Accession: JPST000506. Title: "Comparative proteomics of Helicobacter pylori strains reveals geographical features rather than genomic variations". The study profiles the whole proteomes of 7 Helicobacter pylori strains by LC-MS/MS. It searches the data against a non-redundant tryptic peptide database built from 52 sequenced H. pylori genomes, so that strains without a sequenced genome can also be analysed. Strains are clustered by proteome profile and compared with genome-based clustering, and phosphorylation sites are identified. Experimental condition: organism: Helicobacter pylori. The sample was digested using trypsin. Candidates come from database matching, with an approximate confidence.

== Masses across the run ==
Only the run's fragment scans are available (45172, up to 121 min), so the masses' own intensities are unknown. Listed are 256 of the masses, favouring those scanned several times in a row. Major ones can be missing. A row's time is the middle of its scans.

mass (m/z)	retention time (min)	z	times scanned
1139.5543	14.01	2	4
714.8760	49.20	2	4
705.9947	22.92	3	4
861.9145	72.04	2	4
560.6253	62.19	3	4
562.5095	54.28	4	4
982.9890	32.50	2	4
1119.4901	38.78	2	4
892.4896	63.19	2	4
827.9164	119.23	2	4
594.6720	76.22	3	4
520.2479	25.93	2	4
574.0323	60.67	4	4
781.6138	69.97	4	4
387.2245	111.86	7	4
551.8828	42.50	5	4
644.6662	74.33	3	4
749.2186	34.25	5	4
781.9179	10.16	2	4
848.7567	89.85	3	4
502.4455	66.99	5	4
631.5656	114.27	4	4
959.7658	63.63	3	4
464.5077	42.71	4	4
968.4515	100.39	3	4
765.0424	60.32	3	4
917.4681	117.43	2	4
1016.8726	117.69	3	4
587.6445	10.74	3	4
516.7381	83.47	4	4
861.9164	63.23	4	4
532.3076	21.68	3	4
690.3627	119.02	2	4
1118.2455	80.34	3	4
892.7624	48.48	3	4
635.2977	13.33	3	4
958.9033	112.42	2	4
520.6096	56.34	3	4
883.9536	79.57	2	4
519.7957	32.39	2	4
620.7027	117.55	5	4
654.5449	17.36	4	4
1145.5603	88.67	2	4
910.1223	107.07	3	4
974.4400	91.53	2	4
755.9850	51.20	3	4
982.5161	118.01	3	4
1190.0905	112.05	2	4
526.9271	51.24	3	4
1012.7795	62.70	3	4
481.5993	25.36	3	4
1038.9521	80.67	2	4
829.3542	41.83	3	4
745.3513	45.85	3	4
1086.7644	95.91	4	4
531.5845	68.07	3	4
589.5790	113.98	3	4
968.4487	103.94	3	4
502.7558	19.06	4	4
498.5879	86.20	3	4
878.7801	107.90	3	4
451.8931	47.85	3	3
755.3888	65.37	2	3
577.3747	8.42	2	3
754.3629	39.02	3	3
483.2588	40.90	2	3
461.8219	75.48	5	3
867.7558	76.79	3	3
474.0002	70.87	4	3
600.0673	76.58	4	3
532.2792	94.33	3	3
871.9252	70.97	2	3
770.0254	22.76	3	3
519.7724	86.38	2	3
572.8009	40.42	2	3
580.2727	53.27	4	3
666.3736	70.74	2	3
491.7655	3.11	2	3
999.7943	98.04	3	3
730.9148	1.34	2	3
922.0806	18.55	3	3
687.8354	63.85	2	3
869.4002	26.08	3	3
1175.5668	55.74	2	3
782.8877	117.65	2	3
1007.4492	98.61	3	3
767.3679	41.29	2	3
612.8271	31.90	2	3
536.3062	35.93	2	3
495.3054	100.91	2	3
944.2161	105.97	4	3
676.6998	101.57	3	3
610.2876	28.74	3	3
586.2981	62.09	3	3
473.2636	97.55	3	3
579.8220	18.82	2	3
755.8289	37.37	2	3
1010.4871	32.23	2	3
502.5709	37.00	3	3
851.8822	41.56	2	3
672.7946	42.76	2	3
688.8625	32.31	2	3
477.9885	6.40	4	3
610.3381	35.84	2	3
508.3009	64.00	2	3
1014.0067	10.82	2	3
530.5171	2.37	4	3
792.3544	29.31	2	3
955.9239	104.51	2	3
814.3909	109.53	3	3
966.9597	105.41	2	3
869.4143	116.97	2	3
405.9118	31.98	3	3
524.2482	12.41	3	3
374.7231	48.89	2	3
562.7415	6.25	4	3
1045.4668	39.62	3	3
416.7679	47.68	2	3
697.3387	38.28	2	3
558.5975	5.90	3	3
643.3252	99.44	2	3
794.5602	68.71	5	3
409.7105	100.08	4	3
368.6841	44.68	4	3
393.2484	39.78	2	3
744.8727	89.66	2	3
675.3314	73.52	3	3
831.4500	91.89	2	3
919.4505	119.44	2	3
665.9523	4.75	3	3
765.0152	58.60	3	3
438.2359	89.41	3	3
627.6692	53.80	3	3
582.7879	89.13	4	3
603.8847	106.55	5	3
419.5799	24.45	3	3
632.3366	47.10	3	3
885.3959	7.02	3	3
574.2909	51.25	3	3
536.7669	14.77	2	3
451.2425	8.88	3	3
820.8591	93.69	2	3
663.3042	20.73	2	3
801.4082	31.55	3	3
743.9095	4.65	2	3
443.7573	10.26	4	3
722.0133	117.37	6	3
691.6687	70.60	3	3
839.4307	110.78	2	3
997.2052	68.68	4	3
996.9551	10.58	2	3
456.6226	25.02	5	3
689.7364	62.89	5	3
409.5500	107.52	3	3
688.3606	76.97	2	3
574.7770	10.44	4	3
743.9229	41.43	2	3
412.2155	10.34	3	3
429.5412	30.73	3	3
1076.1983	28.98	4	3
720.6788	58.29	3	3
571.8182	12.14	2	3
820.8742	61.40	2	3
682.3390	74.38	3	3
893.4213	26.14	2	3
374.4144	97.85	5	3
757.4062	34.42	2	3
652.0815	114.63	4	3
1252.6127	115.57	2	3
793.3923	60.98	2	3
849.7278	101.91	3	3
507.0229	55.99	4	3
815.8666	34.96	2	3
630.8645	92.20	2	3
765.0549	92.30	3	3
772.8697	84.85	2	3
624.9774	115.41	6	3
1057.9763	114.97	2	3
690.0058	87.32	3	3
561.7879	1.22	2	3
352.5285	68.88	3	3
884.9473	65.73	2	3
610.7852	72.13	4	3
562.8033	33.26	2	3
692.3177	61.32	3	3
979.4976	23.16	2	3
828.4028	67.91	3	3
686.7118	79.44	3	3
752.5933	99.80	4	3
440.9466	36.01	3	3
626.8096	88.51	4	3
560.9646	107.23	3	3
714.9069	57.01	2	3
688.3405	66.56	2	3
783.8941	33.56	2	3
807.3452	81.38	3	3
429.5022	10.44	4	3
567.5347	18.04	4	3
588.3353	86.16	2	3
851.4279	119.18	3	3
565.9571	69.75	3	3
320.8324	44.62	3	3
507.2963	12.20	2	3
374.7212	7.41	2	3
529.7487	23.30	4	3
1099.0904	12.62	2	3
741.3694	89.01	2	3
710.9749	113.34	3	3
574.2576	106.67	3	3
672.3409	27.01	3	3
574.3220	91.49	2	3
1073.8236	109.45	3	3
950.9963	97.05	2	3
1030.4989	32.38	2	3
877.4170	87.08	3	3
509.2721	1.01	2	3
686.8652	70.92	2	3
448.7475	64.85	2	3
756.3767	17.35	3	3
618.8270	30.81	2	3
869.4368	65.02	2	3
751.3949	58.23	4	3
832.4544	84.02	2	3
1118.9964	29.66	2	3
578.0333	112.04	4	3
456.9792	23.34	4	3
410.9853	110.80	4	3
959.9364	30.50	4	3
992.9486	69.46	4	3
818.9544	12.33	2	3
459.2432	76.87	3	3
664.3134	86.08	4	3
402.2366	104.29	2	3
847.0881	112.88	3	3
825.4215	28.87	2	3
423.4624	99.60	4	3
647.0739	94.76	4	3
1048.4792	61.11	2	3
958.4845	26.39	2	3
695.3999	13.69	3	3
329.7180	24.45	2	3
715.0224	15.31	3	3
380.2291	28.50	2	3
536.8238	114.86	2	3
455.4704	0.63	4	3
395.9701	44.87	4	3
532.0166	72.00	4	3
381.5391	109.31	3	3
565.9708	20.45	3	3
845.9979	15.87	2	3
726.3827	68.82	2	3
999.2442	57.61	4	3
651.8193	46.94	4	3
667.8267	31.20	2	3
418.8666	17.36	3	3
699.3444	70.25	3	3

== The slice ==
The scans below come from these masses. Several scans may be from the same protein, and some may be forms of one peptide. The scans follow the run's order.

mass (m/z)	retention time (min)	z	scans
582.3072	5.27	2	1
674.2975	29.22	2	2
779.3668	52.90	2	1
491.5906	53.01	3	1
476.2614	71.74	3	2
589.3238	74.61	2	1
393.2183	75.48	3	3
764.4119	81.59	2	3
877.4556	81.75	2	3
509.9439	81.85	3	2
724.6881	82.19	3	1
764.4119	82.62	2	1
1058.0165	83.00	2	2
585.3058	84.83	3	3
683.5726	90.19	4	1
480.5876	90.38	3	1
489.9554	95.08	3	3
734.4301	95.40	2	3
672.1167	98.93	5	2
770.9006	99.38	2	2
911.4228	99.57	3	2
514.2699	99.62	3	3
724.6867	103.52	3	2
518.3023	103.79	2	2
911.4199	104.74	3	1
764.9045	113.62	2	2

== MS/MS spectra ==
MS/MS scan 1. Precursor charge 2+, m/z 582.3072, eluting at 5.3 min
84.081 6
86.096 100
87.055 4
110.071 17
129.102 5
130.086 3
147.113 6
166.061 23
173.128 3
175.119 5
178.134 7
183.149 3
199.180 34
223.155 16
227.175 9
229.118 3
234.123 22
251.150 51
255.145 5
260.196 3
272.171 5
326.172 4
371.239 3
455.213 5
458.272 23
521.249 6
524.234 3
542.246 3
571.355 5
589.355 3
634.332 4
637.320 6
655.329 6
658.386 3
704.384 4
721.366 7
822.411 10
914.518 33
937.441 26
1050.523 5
Labelled peaks: y_1 +R (175.119), y_4 +NMT (521.249), y_5 +I (634.332), y_6 +S (721.366), y_7 +T (822.411), y_8 +D (937.441), y_9 +L (1050.523), b_2 +IL (227.175), a_2 (199.180), int(LD) (229.118), imm(L/I) (86.096), imm(N) (87.055)
Candidates, best first:
1) ILDTSINMTR, 0.99

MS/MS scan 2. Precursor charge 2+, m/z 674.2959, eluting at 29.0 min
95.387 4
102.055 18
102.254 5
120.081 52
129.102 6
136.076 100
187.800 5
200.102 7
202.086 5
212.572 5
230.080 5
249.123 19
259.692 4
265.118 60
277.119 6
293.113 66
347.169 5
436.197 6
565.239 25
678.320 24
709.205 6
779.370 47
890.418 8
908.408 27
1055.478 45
Labelled peaks: y_3 +C[Carbamidomethyl]TR (436.197), y_4 +E (565.239), y_5 +I (678.320), y_6 +T (779.370), y_7 +E (908.408), y_8 +F (1055.478), b_2 +YE (293.113), a_2 (265.118), int(EF-CO) (249.123), int(EF) (277.119), imm(E) (102.055), imm(F) (120.081), imm(Y) (136.076)
Candidates, best first:
1) YEFETIEC[Carbamidomethyl]TR, 0.99

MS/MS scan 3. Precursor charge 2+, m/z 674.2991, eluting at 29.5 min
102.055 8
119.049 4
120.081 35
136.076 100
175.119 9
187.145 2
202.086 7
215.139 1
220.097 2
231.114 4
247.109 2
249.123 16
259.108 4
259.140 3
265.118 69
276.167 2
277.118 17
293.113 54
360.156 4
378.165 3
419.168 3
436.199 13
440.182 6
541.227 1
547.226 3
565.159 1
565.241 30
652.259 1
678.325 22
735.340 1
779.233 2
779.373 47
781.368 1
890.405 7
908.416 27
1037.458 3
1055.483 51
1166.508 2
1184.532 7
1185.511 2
Same precursor as scan 2. Shared peaks include that scan's b_2, y_3, y_4, y_5, y_6, y_7 and y_8.
Labelled peaks: y_1 +R (175.119), y_2 +T (276.167), y_3 +C[Carbamidomethyl] (436.199), y_4 +E (565.241), y_5 +I (678.325), y_6 +T (779.373), y_7 +E (908.416), y_8 +F (1055.483), y_9 +E (1184.532), b_2 +YE (293.113), b_3 +F (440.182), y_2-NH3 (259.140), y_3-NH3 (419.168), y_4-H2O (547.226), y_7-H2O (890.405), y_9-H2O (1166.508), b_5-H2O (652.259), a_2 (265.118), int(TI-CO) (187.145), int(TI) (215.139), int(EF-CO) (249.123), int(EF-H2O) (259.108), int(EF) (277.118), int(FET-H2O) (360.156), int(FET) (378.165), imm(E) (102.055), imm(F) (120.081), imm(Y) (136.076)
Candidates, best first:
1) YEFETIEC[Carbamidomethyl]TR, 0.99

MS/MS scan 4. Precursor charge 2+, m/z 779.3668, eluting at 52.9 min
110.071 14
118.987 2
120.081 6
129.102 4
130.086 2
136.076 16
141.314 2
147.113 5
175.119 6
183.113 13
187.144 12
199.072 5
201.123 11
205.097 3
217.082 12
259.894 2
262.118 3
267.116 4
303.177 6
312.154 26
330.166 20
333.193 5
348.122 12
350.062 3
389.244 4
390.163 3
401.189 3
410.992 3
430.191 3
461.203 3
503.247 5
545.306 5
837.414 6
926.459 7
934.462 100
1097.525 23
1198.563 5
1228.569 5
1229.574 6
Labelled peaks: y_1 +R (175.119), y_2 +Q (303.177), y_4 +IE (545.306), y_6 +YE (837.414), y_7 +P (934.462), y_8 +Y (1097.525), y_9 +M (1228.569), b_2 +IS (201.123), b_3 +E (330.166), b_4 +M (461.203), b_2-H2O (183.113), b_3-H2O (312.154), int(SE-H2O) (199.072), int(SE) (217.082), int(SEM) (348.122), int(PYE) (390.163), int(PYEI) (503.247), imm(Y) (136.076), y_9 isotope (1229.574)
Candidates, best first:
1) ISEMYPYEIEQR, 0.99

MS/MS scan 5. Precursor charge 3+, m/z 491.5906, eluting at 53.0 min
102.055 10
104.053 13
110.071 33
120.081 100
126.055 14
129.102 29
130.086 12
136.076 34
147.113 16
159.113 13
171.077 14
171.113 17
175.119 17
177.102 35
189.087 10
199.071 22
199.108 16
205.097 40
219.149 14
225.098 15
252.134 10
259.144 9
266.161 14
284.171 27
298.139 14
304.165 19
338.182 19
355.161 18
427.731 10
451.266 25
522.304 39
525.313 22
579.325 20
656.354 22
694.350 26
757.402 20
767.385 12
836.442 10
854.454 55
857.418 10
Labelled peaks: y_1 +K (147.113), y_2 +H (284.171), y_5 +GAL (525.313), y_6 +M (656.354), y_7 +T (757.402), y_8 +P (854.454), y_8++ (427.731), y_1-H2O (129.102), y_1-NH3 (130.086), y_2-H2O (266.161), y_4-NH3 (451.266), y_8-H2O (836.442), b_2-H2O (199.071), b_3-H2O (298.139), b_4-H2O (355.161), a_1 (102.055), a_2 (189.087), int(PT-CO) (171.113), int(GF-CO) (177.102), int(PT) (199.108), int(GF) (205.097), int(VGF) (304.165), imm(M) (104.053), imm(H) (110.071), imm(F) (120.081)
Candidates, best first:
1) ESVGFVPTMGALHK, 0.90

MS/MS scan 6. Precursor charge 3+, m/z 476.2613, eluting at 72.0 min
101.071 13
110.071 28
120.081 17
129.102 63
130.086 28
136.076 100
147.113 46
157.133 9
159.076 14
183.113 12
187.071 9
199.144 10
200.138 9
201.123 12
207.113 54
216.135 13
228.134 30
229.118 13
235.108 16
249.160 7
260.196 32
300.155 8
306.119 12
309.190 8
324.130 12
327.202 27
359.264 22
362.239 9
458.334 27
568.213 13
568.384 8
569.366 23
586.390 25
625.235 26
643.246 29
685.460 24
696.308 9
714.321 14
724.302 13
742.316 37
Labelled peaks: y_1 +K (147.113), y_2 +L (260.196), y_3 +V (359.264), y_4 +V (458.334), y_5 +Q (586.390), y_6 +V (685.460), b_2 +EG (187.071), b_3 +H (324.130), b_6 +FDG (643.246), b_7 +V (742.316), y_1-H2O (129.102), y_1-NH3 (130.086), y_5-NH3 (569.366), b_3-H2O (306.119), b_5-H2O (568.213), b_6-H2O (625.235), b_7-H2O (724.302), a_2 (159.076), a_7 (714.321), int(VV) (199.144), int(VQ-CO) (200.138), int(VQ) (228.134), int(VVQ) (327.202), imm(Q) (101.071), imm(H) (110.071), imm(F) (120.081)
Candidates, best first:
1) EGHFDGVVQVVLK, 0.99

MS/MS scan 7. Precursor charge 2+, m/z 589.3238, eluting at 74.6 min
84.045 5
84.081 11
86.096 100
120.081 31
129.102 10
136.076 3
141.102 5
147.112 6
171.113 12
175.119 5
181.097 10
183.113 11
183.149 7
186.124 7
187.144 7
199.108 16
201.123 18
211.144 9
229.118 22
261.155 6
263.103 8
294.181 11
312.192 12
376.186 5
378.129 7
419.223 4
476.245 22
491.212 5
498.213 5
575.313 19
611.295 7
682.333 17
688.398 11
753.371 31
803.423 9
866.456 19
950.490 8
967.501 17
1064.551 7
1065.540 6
Labelled peaks: y_1 +R (175.119), y_3 +C[Carbamidomethyl]Y (498.213), y_4 +I (611.295), y_5 +A (682.333), y_6 +A (753.371), y_7 +L (866.456), y_8 +T (967.501), y_9 +P (1064.551), b_2 +IP (211.144), b_3 +T (312.192), b_3-H2O (294.181), a_2 (183.149), int(PT-CO) (171.113), int(PT-H2O) (181.097), int(PT) (199.108), imm(L/I) (86.096), imm(Y) (136.076)
Candidates, best first:
1) IPTLAAIC[Carbamidomethyl]YR, 0.99

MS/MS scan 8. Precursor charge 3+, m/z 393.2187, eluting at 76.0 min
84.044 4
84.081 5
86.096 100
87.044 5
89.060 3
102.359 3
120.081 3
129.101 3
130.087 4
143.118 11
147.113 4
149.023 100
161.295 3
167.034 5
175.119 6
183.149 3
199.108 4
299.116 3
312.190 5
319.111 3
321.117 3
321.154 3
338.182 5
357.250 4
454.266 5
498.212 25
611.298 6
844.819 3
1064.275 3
Same neutral mass as scan 7, in a different charge state. Shared peaks include scan 7's b_3, y_1, y_3 and y_4.
Labelled peaks: y_1 +R (175.119), y_2 +Y (338.182), y_3 +C[Carbamidomethyl] (498.212), y_4 +I (611.298), b_3 +IPT (312.190), y_2-NH3 (321.154), a_2 (183.149), int(PT) (199.108), int(PTLAA) (454.266), imm(L/I) (86.096)
Candidates, best first:
1) IPTLAAIC[Carbamidomethyl]YR, 0.99

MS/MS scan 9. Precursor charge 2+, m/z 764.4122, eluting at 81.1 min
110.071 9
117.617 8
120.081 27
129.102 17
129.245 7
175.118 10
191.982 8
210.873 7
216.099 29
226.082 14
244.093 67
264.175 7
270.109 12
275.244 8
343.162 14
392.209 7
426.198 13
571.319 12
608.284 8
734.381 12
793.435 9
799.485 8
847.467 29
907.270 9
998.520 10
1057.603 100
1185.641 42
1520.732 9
Labelled peaks: y_1 +R (175.118), y_5 (571.319), y_6 +Y (734.381), y_7 +I (847.467), y_9 +PI (1057.603), b_2 +NE (244.093), b_3 +V (343.162), b_2-H2O (226.082), a_2 (216.099)
Candidates, best first:
1) NEVGAPIIYPDIAR, 0.99

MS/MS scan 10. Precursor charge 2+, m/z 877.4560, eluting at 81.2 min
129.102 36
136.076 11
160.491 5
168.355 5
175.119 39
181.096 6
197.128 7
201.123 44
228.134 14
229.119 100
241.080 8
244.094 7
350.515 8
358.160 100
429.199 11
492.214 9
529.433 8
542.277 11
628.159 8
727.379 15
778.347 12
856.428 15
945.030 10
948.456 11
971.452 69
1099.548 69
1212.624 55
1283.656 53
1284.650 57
Labelled peaks: y_1 +R (175.119), y_5 (727.379), y_6 +E (856.428), y_7 +D (971.452), y_8 +K (1099.548), y_9 +L (1212.624), y_10 +A (1283.656), b_2 +VE (229.119), b_3 +E (358.160), b_5 +IA (542.277), a_2 (201.123), imm(Y) (136.076), y_10 isotope (1284.650)
Candidates, best first:
1) VEEIALKDEYFIER, 0.99

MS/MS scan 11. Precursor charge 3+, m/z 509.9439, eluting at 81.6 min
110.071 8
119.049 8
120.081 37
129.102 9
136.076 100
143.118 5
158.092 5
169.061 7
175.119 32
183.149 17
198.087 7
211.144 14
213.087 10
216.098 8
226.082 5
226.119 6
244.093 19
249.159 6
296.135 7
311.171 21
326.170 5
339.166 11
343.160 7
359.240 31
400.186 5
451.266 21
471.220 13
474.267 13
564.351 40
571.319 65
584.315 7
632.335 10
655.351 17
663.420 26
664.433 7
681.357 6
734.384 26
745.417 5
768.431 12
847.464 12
The same neutral mass as scan 9, at another charge. The peaks in common include that scan's b_2, b_3, y_1, y_5, y_6 and y_7.
Labelled peaks: y_1 +R (175.119), y_3 +IA (359.240), y_4 +D (474.267), y_5 +P (571.319), y_6 +Y (734.384), y_7 +I (847.464), b_2 +NE (244.093), b_3 +V (343.160), b_4 +G (400.186), b_5 +A (471.220), b_7 +PI (681.357), y_1-NH3 (158.092), b_2-H2O (226.082), a_2 (216.098), int(PI-CO) (183.149), int(PI) (211.144), int(PD) (213.087), int(GAP) (226.119), int(PDI) (326.170), imm(Y) (136.076)
Candidates, best first:
1) NEVGAPIIYPDIAR, 0.99

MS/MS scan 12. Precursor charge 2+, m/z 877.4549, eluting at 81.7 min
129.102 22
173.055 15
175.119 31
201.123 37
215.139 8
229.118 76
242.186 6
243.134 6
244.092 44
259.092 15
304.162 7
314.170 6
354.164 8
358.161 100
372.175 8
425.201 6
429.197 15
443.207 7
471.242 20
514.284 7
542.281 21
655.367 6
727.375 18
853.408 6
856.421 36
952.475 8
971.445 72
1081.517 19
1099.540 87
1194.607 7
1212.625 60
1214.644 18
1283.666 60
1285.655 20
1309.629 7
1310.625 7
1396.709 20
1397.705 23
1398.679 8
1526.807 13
Same precursor as scan 10. Shared peaks include that scan's b_5, y_1, y_5, y_6, y_7, y_8, y_9 and y_10.
Labelled peaks: y_1 +R (175.119), y_2 +E (304.162), y_5 +YFI (727.375), y_6 +E (856.421), y_7 +D (971.445), y_8 +K (1099.540), y_9 +L (1212.625), y_10 +A (1283.666), b_2 +VE (229.118), b_3 +E (358.161), b_4 +I (471.242), b_5 +A (542.281), b_6 +L (655.367), y_9-H2O (1194.607), a_2 (201.123), a_5 (514.284), int(EI-CO) (215.139), int(LK) (242.186), int(EI) (243.134), int(EE) (259.092), int(EIA) (314.170), int(EEI-H2O) (354.164), int(EEI) (372.175)
Candidates, best first:
1) VEEIALKDEYFIER, 0.99

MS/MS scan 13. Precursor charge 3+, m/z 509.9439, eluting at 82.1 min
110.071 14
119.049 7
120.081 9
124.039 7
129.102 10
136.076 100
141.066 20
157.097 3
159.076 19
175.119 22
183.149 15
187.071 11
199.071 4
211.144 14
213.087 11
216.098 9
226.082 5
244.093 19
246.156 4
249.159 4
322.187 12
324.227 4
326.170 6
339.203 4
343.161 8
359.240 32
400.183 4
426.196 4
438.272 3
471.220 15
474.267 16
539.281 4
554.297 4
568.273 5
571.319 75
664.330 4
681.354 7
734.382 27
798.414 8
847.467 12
Same precursor as scan 11. Recurring here: that scan's b_5, b_7, y_1, y_3, y_4, y_5, y_6 and y_7.
Labelled peaks: y_1 +R (175.119), y_2 +A (246.156), y_3 +I (359.240), y_4 +D (474.267), y_5 +P (571.319), y_6 +Y (734.382), y_7 +I (847.467), b_2 +NE (244.093), b_3 +V (343.161), b_4 +G (400.183), b_5 +A (471.220), b_6 +P (568.273), b_7 +I (681.354), y_5-NH3 (554.297), b_2-H2O (226.082), b_7-NH3 (664.330), a_2 (216.098), int(VG-CO) (129.102), int(VG) (157.097), int(PI-CO) (183.149), int(PI) (211.144), int(PD) (213.087), int(PII) (324.227), int(PDI) (326.170), int(GAPI) (339.203), imm(Y) (136.076)
Candidates, best first:
1) NEVGAPIIYPDIAR, 0.99

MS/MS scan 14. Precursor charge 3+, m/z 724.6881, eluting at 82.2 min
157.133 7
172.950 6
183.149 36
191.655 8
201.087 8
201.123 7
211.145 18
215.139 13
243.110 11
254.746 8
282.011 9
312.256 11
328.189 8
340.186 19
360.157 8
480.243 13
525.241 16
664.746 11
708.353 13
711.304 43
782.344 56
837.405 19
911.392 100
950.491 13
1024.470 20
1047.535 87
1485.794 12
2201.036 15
Labelled peaks: y_4 (480.243), y_6 +VE (708.353), y_7 +E (837.405), y_8 +L (950.491), y_9 +P (1047.535), b_4 (525.241), b_6 +GE (711.304), b_7 +A (782.344), b_8 +E (911.392), b_9 +I (1024.470), int(PL-CO) (183.149), int(EA) (201.087), int(PL) (211.145), int(IT) (215.139), int(PLE) (340.186)
Candidates, best first:
1) [Carbamidomethyl]-HTTQGEAEITPLEVEAFDK, 0.65
2) H[Carbamidomethyl]TTQGEAEITPLEVEAFDK, 0.10
3) another sequence or form, 0.25

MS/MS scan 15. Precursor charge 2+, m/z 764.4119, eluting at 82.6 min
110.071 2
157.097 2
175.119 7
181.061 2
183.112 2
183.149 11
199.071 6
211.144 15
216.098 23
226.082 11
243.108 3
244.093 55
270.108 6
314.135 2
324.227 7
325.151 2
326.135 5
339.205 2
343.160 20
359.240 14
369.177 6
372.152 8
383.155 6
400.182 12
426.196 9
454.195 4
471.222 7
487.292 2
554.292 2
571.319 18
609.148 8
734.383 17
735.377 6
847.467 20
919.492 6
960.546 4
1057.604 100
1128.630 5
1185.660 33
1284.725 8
Same precursor as scan 9, but 2 min later. The peaks in common include scan 9's b_2, b_3, y_1, y_5, y_6, y_7 and y_9.
Labelled peaks: y_1 +R (175.119), y_3 +IA (359.240), y_5 +PD (571.319), y_6 +Y (734.383), y_7 +I (847.467), y_8 +I (960.546), y_9 +P (1057.604), y_10 +A (1128.630), y_11 +G (1185.660), y_12 +V (1284.725), b_2 +NE (244.093), b_3 +V (343.160), b_4 +G (400.182), b_5 +A (471.222), y_5-NH3 (554.292), b_2-H2O (226.082), b_3-H2O (325.151), b_3-NH3 (326.135), b_4-NH3 (383.155), b_5-NH3 (454.195), a_2 (216.098), int(VG) (157.097), int(PI-CO) (183.149), int(PI) (211.144), int(PII) (324.227), int(GAPI) (339.205), int(PIIY) (487.292)
Candidates, best first:
1) NEVGAPIIYPDIAR, 0.99

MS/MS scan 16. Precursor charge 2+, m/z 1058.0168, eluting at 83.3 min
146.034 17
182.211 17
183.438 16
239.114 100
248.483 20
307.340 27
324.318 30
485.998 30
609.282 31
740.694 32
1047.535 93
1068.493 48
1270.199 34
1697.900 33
Labelled peaks: y_5 (609.282), y_9 (1047.535), b_2 +HT (239.114), b_10 (1068.493)
Candidates, best first:
1) HTTQGEAEITPLEVEAFDK, 0.60
2) another sequence or form, 0.40

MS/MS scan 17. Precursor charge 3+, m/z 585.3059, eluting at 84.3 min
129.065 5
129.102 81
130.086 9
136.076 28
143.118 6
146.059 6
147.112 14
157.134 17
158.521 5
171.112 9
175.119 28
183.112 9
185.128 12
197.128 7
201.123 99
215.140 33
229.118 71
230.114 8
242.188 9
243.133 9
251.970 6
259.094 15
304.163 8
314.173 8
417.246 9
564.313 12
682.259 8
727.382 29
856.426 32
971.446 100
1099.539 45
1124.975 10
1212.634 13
Same neutral mass as scan 12, at another charge, but 3 min later. Shared peaks include that scan's b_2, y_1, y_2, y_5, y_6, y_7, y_8 and y_9.
Labelled peaks: y_1 +R (175.119), y_2 +E (304.163), y_3 +I (417.246), y_4 +F (564.313), y_5 +Y (727.382), y_6 +E (856.426), y_7 +D (971.446), y_8 +K (1099.539), y_9 +L (1212.634), b_2 +VE (229.118), a_2 (201.123), int(IA-CO) (157.134), int(IA) (185.128), int(EI-CO) (215.140), int(LK) (242.188), int(EI) (243.133), int(EE) (259.094), int(EIA) (314.173), imm(Y) (136.076)
Candidates, best first:
1) VEEIALKDEYFIER, 0.99

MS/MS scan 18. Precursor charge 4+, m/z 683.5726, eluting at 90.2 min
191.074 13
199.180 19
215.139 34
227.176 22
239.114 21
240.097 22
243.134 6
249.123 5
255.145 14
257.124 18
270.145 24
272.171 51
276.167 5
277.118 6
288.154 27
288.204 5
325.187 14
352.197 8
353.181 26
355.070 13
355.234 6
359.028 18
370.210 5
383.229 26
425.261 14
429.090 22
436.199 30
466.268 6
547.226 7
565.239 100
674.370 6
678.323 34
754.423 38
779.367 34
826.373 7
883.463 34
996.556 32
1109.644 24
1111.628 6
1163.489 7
Compared with scan 3, the neutral mass is about 1383.68 Da heavier. Recurring here: scan 3's y_2, y_3, y_4, y_5 and y_6.
Labelled peaks: y_2 +TR (276.167), y_3 +C[Carbamidomethyl] (436.199), y_4 +E (565.239), y_5 +I (678.323), y_6 +T (779.367), b_3 +SVT (288.154), y_4-H2O (547.226), b_3-H2O (270.145), b_4-H2O (383.229)
Candidates, best first:
1) SVTLINNENNERYEFETIEC[Carbamidomethyl]TR, 0.90
Looks chimeric with: QQILESLEHLR (2+), giving b_2 (257.124), y_2 (288.204), b_3 (370.210), y_3 (425.261), y_6 (754.423), y_7 (883.463)

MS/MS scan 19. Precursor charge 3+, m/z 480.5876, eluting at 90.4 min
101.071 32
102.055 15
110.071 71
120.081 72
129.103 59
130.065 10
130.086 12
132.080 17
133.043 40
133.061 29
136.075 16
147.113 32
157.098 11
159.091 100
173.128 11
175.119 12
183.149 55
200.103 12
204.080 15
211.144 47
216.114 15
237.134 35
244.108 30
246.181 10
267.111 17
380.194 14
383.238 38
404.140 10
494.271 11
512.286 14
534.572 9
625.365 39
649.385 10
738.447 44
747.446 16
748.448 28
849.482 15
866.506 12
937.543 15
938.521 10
Labelled peaks: y_1 +K (147.113), y_2 +V (246.181), y_3 +H (383.238), y_4 +E (512.286), y_5 +L (625.365), y_6 +L (738.447), y_7 +Q (866.506), y_8 +A (937.543), b_2 +VG (157.098), y_1-NH3 (130.086), y_4-H2O (494.271), y_7-NH3 (849.482), a_2 (129.103), int(AQ) (200.103), int(GW-CO) (216.114), int(HV) (237.134), int(GW) (244.108), int(LEH) (380.194), int(GWC[Carbamidomethyl]) (404.140), imm(Q) (101.071), imm(E) (102.055), imm(H) (110.071), imm(C(cam)) (133.043), imm(W) (159.091)
Candidates, best first:
1) VGWC[Carbamidomethyl]AQLLEHVK, 0.99

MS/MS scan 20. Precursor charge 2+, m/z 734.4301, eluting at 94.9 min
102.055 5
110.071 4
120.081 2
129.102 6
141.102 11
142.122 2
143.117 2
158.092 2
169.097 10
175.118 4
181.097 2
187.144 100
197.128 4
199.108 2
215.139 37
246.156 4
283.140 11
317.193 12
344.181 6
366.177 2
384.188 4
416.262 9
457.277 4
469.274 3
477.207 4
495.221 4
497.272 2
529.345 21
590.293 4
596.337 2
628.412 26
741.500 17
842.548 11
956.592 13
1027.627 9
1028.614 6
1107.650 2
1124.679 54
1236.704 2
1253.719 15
Labelled peaks: y_1 +R (175.118), y_2 +A (246.156), y_3 +A (317.193), y_4 +V (416.262), y_5 +L (529.345), y_6 +V (628.412), y_7 +L (741.500), y_8 +T (842.548), y_9 +N (956.592), y_10 +A (1027.627), y_11 +P (1124.679), y_12 +E (1253.719), b_2 +TI (215.139), b_3 +E (344.181), y_1-NH3 (158.092), y_11-NH3 (1107.650), y_12-NH3 (1236.704), b_2-H2O (197.128), a_2 (187.144), int(PA-CO) (141.102), int(PA) (169.097), int(PAN) (283.140), int(PANT) (384.188), int(PANTL) (497.272), int(PANTLV) (596.337), imm(E) (102.055)
Candidates, best first:
1) TIEPANTLVLVAAR, 0.99

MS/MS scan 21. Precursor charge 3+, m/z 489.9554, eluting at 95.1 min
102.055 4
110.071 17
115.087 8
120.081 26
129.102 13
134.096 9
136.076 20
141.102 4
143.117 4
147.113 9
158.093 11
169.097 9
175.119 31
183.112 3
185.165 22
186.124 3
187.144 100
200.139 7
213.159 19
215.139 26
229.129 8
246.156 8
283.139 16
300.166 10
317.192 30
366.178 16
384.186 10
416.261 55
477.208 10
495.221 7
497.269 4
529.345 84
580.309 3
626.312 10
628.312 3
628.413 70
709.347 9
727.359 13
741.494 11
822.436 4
Same neutral mass as scan 20, at another charge and at about the same time. Shared peaks include scan 20's b_2, y_1, y_2, y_3, y_4, y_5, y_6 and y_7.
Labelled peaks: y_1 +R (175.119), y_2 +A (246.156), y_3 +A (317.192), y_4 +V (416.261), y_5 +L (529.345), y_6 +V (628.413), y_7 +L (741.494), b_2 +TI (215.139), b_6 (626.312), b_7 +T (727.359), y_1-NH3 (158.093), y_2-NH3 (229.129), y_3-NH3 (300.166), b_7-H2O (709.347), b_8-H2O (822.436), a_2 (187.144), int(PA-CO) (141.102), int(PA) (169.097), int(LV-CO) (185.165), int(LV) (213.159), int(PAN) (283.139), int(PANT) (384.186), int(PANTL) (497.269), imm(E) (102.055)
Candidates, best first:
1) TIEPANTLVLVAAR, 0.99

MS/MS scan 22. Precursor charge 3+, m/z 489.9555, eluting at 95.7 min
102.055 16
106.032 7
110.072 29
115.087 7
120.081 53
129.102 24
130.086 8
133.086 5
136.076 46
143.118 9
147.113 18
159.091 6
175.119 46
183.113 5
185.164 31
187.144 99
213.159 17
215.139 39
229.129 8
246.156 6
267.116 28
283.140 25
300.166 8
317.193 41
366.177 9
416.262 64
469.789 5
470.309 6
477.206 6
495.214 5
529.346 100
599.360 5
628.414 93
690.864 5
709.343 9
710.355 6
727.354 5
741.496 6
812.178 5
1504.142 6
The same precursor as scan 21. The peaks in common include scan 21's b_2, y_1, y_2, y_3, y_4, y_5, y_6 and y_7.
Labelled peaks: y_1 +R (175.119), y_2 +A (246.156), y_3 +A (317.193), y_4 +V (416.262), y_5 +L (529.346), y_6 +V (628.414), y_7 +L (741.496), b_2 +TI (215.139), y_2-NH3 (229.129), y_3-NH3 (300.166), y_9-H2O++ (469.789), a_2 (187.144), int(LV-CO) (185.164), int(LV) (213.159), int(PAN) (283.140), imm(E) (102.055)
Candidates, best first:
1) TIEPANTLVLVAAR, 0.99

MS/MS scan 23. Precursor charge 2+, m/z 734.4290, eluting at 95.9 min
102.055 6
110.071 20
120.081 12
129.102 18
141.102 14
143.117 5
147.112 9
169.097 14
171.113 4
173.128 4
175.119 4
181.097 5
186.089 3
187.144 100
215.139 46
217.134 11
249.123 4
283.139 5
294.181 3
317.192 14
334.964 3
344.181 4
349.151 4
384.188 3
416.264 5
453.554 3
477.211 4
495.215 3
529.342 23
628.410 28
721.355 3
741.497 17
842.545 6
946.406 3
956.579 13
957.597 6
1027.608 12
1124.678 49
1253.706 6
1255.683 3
The same neutral mass as scan 21, in a different charge state. Recurring here: that scan's b_2, y_1, y_3, y_4, y_5, y_6 and y_7.
Labelled peaks: y_1 +R (175.119), y_3 +AA (317.192), y_4 +V (416.264), y_5 +L (529.342), y_6 +V (628.410), y_7 +L (741.497), y_8 +T (842.545), y_9 +N (956.579), y_10 +A (1027.608), y_11 +P (1124.678), y_12 +E (1253.706), b_2 +TI (215.139), b_3 +E (344.181), a_2 (187.144), int(PA-CO) (141.102), int(VA-CO) (143.117), int(PA) (169.097), int(VA) (171.113), int(AN) (186.089), int(PAN) (283.139), int(PANT) (384.188), imm(E) (102.055)
Candidates, best first:
1) TIEPANTLVLVAAR, 0.99

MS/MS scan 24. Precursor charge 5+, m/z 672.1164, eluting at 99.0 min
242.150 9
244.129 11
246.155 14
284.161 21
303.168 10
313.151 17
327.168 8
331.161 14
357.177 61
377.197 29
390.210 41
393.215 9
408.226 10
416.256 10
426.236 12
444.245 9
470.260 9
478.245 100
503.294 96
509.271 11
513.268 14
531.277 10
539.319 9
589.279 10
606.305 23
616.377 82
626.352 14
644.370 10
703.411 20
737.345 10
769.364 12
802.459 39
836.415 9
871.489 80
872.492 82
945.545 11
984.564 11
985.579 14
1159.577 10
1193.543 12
Labelled peaks: no ion series assigned
Candidates, best first: no peptide assigned

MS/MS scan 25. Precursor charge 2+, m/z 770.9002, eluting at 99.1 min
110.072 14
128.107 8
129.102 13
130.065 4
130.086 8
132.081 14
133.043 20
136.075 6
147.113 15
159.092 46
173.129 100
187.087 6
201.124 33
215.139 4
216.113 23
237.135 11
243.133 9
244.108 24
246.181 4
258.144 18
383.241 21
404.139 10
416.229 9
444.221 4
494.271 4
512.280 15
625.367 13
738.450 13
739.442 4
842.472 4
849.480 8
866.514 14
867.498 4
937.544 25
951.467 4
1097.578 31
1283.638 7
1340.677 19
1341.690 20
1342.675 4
Against scan 19, the neutral mass is about 101.04 Da heavier. The peaks in common include that scan's y_1, y_2, y_3, y_4, y_5, y_6, y_7 and y_8. Shifted by that mass: that scan's b_2 to 258.144 (b_3 here).
Labelled peaks: y_1 +K (147.113), y_2 +V (246.181), y_3 +H (383.241), y_4 +E (512.280), y_5 +L (625.367), y_6 +L (738.450), y_7 +Q (866.514), y_8 +A (937.544), y_9 +C[Carbamidomethyl] (1097.578), y_11 +GW (1340.677), b_2 +TV (201.124), b_3 +G (258.144), b_4 +W (444.221), y_1-H2O (129.102), y_1-NH3 (130.086), y_4-H2O (494.271), y_7-NH3 (849.480), a_2 (173.129), a_4 (416.229), int(LE-CO) (215.139), int(GW-CO) (216.113), int(HV) (237.135), int(LE) (243.133), int(GW) (244.108), int(GWC[Carbamidomethyl]) (404.139), imm(H) (110.072), imm(C(cam)) (133.043), imm(W) (159.092), y_11 isotope (1341.690)
Candidates, best first:
1) TVGWC[Carbamidomethyl]AQLLEHVK, 0.99

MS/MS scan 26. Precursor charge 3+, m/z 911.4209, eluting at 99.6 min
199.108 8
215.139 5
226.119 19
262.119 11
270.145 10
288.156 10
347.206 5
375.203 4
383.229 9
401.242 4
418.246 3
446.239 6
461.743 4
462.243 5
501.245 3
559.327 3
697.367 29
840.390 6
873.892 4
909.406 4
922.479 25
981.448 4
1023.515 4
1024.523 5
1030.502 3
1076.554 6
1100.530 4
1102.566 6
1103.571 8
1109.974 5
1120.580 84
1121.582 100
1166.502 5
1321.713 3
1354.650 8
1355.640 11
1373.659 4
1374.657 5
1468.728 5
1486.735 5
Labelled peaks: y_13++ (873.892), y_17++ (1109.974), y_18++ +I (1166.502), b_3 +SVT (288.156), b_4 +L (401.242), b_10 (1100.530), b_3-H2O (270.145), b_4-H2O (383.229)
Candidates, best first:
1) SVTLIN[Deamidated]NENNERYEFETIEC[Carbamidomethyl]TR, 0.20
2) SVTLINNEN[Deamidated]NERYEFETIEC[Carbamidomethyl]TR, 0.20
3) SVTLINN[Deamidated]ENNERYEFETIEC[Carbamidomethyl]TR, 0.15
4) another sequence or form, 0.45

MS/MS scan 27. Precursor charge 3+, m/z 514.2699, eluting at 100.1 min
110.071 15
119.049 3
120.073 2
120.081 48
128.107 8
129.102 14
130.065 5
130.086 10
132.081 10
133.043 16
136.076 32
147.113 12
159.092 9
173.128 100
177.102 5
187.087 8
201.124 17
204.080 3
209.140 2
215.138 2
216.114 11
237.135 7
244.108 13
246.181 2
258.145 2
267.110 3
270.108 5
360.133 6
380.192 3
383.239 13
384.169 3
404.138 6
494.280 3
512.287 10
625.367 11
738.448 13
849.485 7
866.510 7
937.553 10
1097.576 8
The same neutral mass as scan 25, in a different charge state. Recurring here: scan 25's y_2, y_3, y_4, y_5, y_6, y_7, y_8 and y_9.
Labelled peaks: y_1 +K (147.113), y_2 +V (246.181), y_3 +H (383.239), y_4 +E (512.287), y_5 +L (625.367), y_6 +L (738.448), y_7 +Q (866.510), y_8 +A (937.553), y_9 +C[Carbamidomethyl] (1097.576), b_2 +TV (201.124), b_3 +G (258.145), y_1-H2O (129.102), y_1-NH3 (130.086), y_7-NH3 (849.485), a_2 (173.128), int(HV-CO) (209.140), int(GW-CO) (216.114), int(HV) (237.135), int(GW) (244.108), int(EH) (267.110), int(C[Carbamidomethyl]AQ) (360.133), int(LEH) (380.192), int(GWC[Carbamidomethyl]) (404.138), imm(H) (110.071), imm(C(cam)) (133.043), imm(W) (159.092)
Candidates, best first:
1) TVGWC[Carbamidomethyl]AQLLEHVK, 0.99

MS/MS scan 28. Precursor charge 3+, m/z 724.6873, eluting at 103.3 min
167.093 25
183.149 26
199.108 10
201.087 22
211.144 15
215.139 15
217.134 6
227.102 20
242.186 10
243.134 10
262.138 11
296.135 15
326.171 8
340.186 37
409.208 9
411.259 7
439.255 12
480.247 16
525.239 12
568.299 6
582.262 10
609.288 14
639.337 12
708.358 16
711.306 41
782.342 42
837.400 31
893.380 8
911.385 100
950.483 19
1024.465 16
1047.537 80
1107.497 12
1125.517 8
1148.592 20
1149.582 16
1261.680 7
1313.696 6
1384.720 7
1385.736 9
Labelled peaks: y_2 +DK (262.138), y_3 +F (409.208), y_4 +A (480.247), y_5 +E (609.288), y_6 +V (708.358), y_7 +E (837.400), y_8 +L (950.483), y_9 +P (1047.537), y_10 +T (1148.592), b_2 +[Carbamidomethyl]-HT (296.135), b_4 +TQ (525.239), b_5 +G (582.262), b_6 +E (711.306), b_7 +A (782.342), b_8 +E (911.385), b_9 +I (1024.465), b_10 +T (1125.517), b_8-H2O (893.380), b_10-H2O (1107.497), a_1 (167.093), int(PL-CO) (183.149), int(TP) (199.108), int(EA) (201.087), int(PL) (211.144), int(IT) (215.139), int(EI) (243.134), int(PLE) (340.186), int(PLEV) (439.255), int(PLEVE) (568.299), int(PLEVEA) (639.337)
Candidates, best first:
1) [Carbamidomethyl]-HTTQGEAEITPLEVEAFDK, 0.40
2) H[Carbamidomethyl]TTQGEAEITPLEVEAFDK, 0.35
3) another sequence or form, 0.25

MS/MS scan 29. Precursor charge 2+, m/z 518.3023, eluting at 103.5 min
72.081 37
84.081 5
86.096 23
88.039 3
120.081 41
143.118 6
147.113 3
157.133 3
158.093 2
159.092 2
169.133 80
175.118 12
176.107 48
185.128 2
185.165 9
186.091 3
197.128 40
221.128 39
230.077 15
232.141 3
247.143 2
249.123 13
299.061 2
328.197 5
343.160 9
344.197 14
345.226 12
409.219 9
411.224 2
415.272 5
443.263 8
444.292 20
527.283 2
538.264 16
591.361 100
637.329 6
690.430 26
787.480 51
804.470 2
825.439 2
Labelled peaks: y_1 +R (175.118), y_2 +G (232.141), y_3 +I (345.226), y_4 +V (444.292), y_5 +F (591.361), y_6 +V (690.430), y_7 +P (787.480), b_2 +FT (249.123), b_7 (804.470), y_1-NH3 (158.093), y_3-NH3 (328.197), a_2 (221.128), int(PV-CO) (169.133), int(PV) (197.128), int(VF) (247.143), int(PVF) (344.197), int(PVFV) (443.263), imm(V) (72.081), imm(L/I) (86.096), imm(F) (120.081)
Candidates, best first:
1) FTPVFVIGR, 0.99

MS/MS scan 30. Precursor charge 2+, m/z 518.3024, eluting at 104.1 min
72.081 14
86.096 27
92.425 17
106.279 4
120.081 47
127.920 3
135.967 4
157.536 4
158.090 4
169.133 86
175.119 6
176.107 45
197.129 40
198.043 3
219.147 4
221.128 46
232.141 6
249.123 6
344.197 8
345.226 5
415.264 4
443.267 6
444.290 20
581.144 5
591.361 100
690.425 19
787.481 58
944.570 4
The same precursor as scan 29. The peaks in common include that scan's b_2, y_1, y_2, y_3, y_4, y_5, y_6 and y_7.
Labelled peaks: y_1 +R (175.119), y_2 +G (232.141), y_3 +I (345.226), y_4 +V (444.290), y_5 +F (591.361), y_6 +V (690.425), y_7 +P (787.481), b_2 +FT (249.123), y_1-NH3 (158.090), a_2 (221.128), int(PV-CO) (169.133), int(PV) (197.129), int(PVF) (344.197), int(PVFV) (443.267), imm(V) (72.081), imm(L/I) (86.096), imm(F) (120.081)
Candidates, best first:
1) FTPVFVIGR, 0.99

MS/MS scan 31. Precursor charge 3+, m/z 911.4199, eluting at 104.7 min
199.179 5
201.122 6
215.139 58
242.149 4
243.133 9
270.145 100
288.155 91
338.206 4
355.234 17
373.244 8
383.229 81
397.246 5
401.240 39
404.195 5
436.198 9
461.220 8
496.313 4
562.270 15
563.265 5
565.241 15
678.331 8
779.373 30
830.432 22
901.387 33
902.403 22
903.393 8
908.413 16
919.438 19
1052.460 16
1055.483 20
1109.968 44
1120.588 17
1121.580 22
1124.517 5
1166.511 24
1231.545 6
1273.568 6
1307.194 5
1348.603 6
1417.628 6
Against scan 18, the neutral mass is about 0.98 Da heavier. Recurring here: that scan's b_3, y_3, y_4, y_5 and y_6.
Labelled peaks: y_3 +C[Carbamidomethyl]TR (436.198), y_4 +E (565.241), y_5 +I (678.331), y_6 +T (779.373), y_7 +E (908.413), y_8 +F (1055.483), y_16++ (1052.460), y_17++ +N[Deamidated] (1109.968), y_18++ +I (1166.511), y_20++ +TL (1273.568), b_3 +SVT (288.155), b_4 +L (401.240), b_3-H2O (270.145), b_4-H2O (383.229), b_5-H2O (496.313), a_4 (373.244), int(VT) (201.122), int(TL) (215.139), int(IE) (243.133)
Candidates, best first:
1) SVTLIN[Deamidated]NENNERYEFETIEC[Carbamidomethyl]TR, 0.85
2) another sequence or form, 0.15

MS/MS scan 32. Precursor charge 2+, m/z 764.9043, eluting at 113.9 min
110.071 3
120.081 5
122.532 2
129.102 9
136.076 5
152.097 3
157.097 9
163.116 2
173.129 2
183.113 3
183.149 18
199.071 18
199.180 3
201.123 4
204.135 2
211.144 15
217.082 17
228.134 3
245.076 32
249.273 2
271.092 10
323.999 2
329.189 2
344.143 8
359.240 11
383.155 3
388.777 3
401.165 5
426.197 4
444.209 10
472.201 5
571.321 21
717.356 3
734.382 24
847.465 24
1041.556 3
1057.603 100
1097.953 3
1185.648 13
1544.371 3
Against scan 11, the neutral mass is about 0.98 Da heavier. Recurring here: that scan's y_3, y_5, y_6 and y_7. Shifted by that mass: scan 11's b_2 to 245.076, b_3 to 344.143, b_4 to 401.165, b_5 to 472.201.
Labelled peaks: y_3 +IAR (359.240), y_5 +PD (571.321), y_6 +Y (734.382), y_7 +I (847.465), y_9 +PI (1057.603), b_2 +N[Deamidated]E (245.076), b_3 +V (344.143), b_4 +G (401.165), b_5 +A (472.201), y_6-NH3 (717.356), b_4-H2O (383.155), a_2 (217.082), a_5 (444.209), int(VG-CO) (129.102), int(VG) (157.097), int(PI-CO) (183.149), int(PI) (211.144), int(VGA) (228.134), imm(Y) (136.076)
Candidates, best first:
1) N[Deamidated]EVGAPIIYPDIAR, 0.98

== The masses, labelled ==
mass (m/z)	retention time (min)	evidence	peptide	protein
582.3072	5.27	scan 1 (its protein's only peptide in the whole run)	ILDTSINMTR	yaeE (rests on one peptide)
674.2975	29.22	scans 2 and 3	YEFETIEC[Carbamidomethyl]TR	a variant or close relative of gltA
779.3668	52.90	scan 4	ISEMYPYEIEQR	a variant or close relative of panC
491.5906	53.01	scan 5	ESVGFVPTMGALHK	panC
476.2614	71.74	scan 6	EGHFDGVVQVVLK	a variant or close relative of panC
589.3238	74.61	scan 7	IPTLAAIC[Carbamidomethyl]YR	gltA
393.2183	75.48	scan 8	IPTLAAIC[Carbamidomethyl]YR	gltA
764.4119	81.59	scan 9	NEVGAPIIYPDIAR	gltA
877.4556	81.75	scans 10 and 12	VEEIALKDEYFIER	gltA
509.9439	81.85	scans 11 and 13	NEVGAPIIYPDIAR	gltA
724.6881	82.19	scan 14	[Carbamidomethyl]-HTTQGEAEITPLEVEAFDK (uncertain)	a variant or close relative of gltA, if the peptide is right
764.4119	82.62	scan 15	NEVGAPIIYPDIAR	gltA
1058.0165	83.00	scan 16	HTTQGEAEITPLEVEAFDK (uncertain)	a variant or close relative of gltA, if the peptide is right
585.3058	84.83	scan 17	VEEIALKDEYFIER	gltA
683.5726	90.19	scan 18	SVTLINNENNERYEFETIEC[Carbamidomethyl]TR	a variant or close relative of gltA
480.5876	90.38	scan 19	VGWC[Carbamidomethyl]AQLLEHVK	gltA
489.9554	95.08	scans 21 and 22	TIEPANTLVLVAAR	panC
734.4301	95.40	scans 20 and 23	TIEPANTLVLVAAR	panC
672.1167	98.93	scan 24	unassigned	-
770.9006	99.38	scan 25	TVGWC[Carbamidomethyl]AQLLEHVK	gltA
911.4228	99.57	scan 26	SVTLIN[Deamidated]NENNERYEFETIEC[Carbamidomethyl]TR (only a guess)	a variant or close relative of gltA, if the peptide is right
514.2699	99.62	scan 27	TVGWC[Carbamidomethyl]AQLLEHVK	gltA
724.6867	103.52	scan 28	[Carbamidomethyl]-HTTQGEAEITPLEVEAFDK (only a guess)	a variant or close relative of gltA, if the peptide is right
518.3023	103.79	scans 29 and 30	FTPVFVIGR	gltA
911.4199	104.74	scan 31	SVTLIN[Deamidated]NENNERYEFETIEC[Carbamidomethyl]TR	a variant or close relative of gltA
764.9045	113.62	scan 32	N[Deamidated]EVGAPIIYPDIAR	gltA

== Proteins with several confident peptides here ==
- Scans 2, 3, 7, 8, 9, 10, 11, 12, 13, 15, 17, 18, 19, 25, 27, 29, 30, 31 and 32: 8 peptides of Citrate synthase (gltA, P56062) or of its close relatives. Scans 14, 16, 26 and 28 may belong here too.
- Scans 4, 5, 6, 20, 21, 22 and 23: 4 peptides of Pantothenate synthetase (panC, A0A496JG87) or of its close relatives.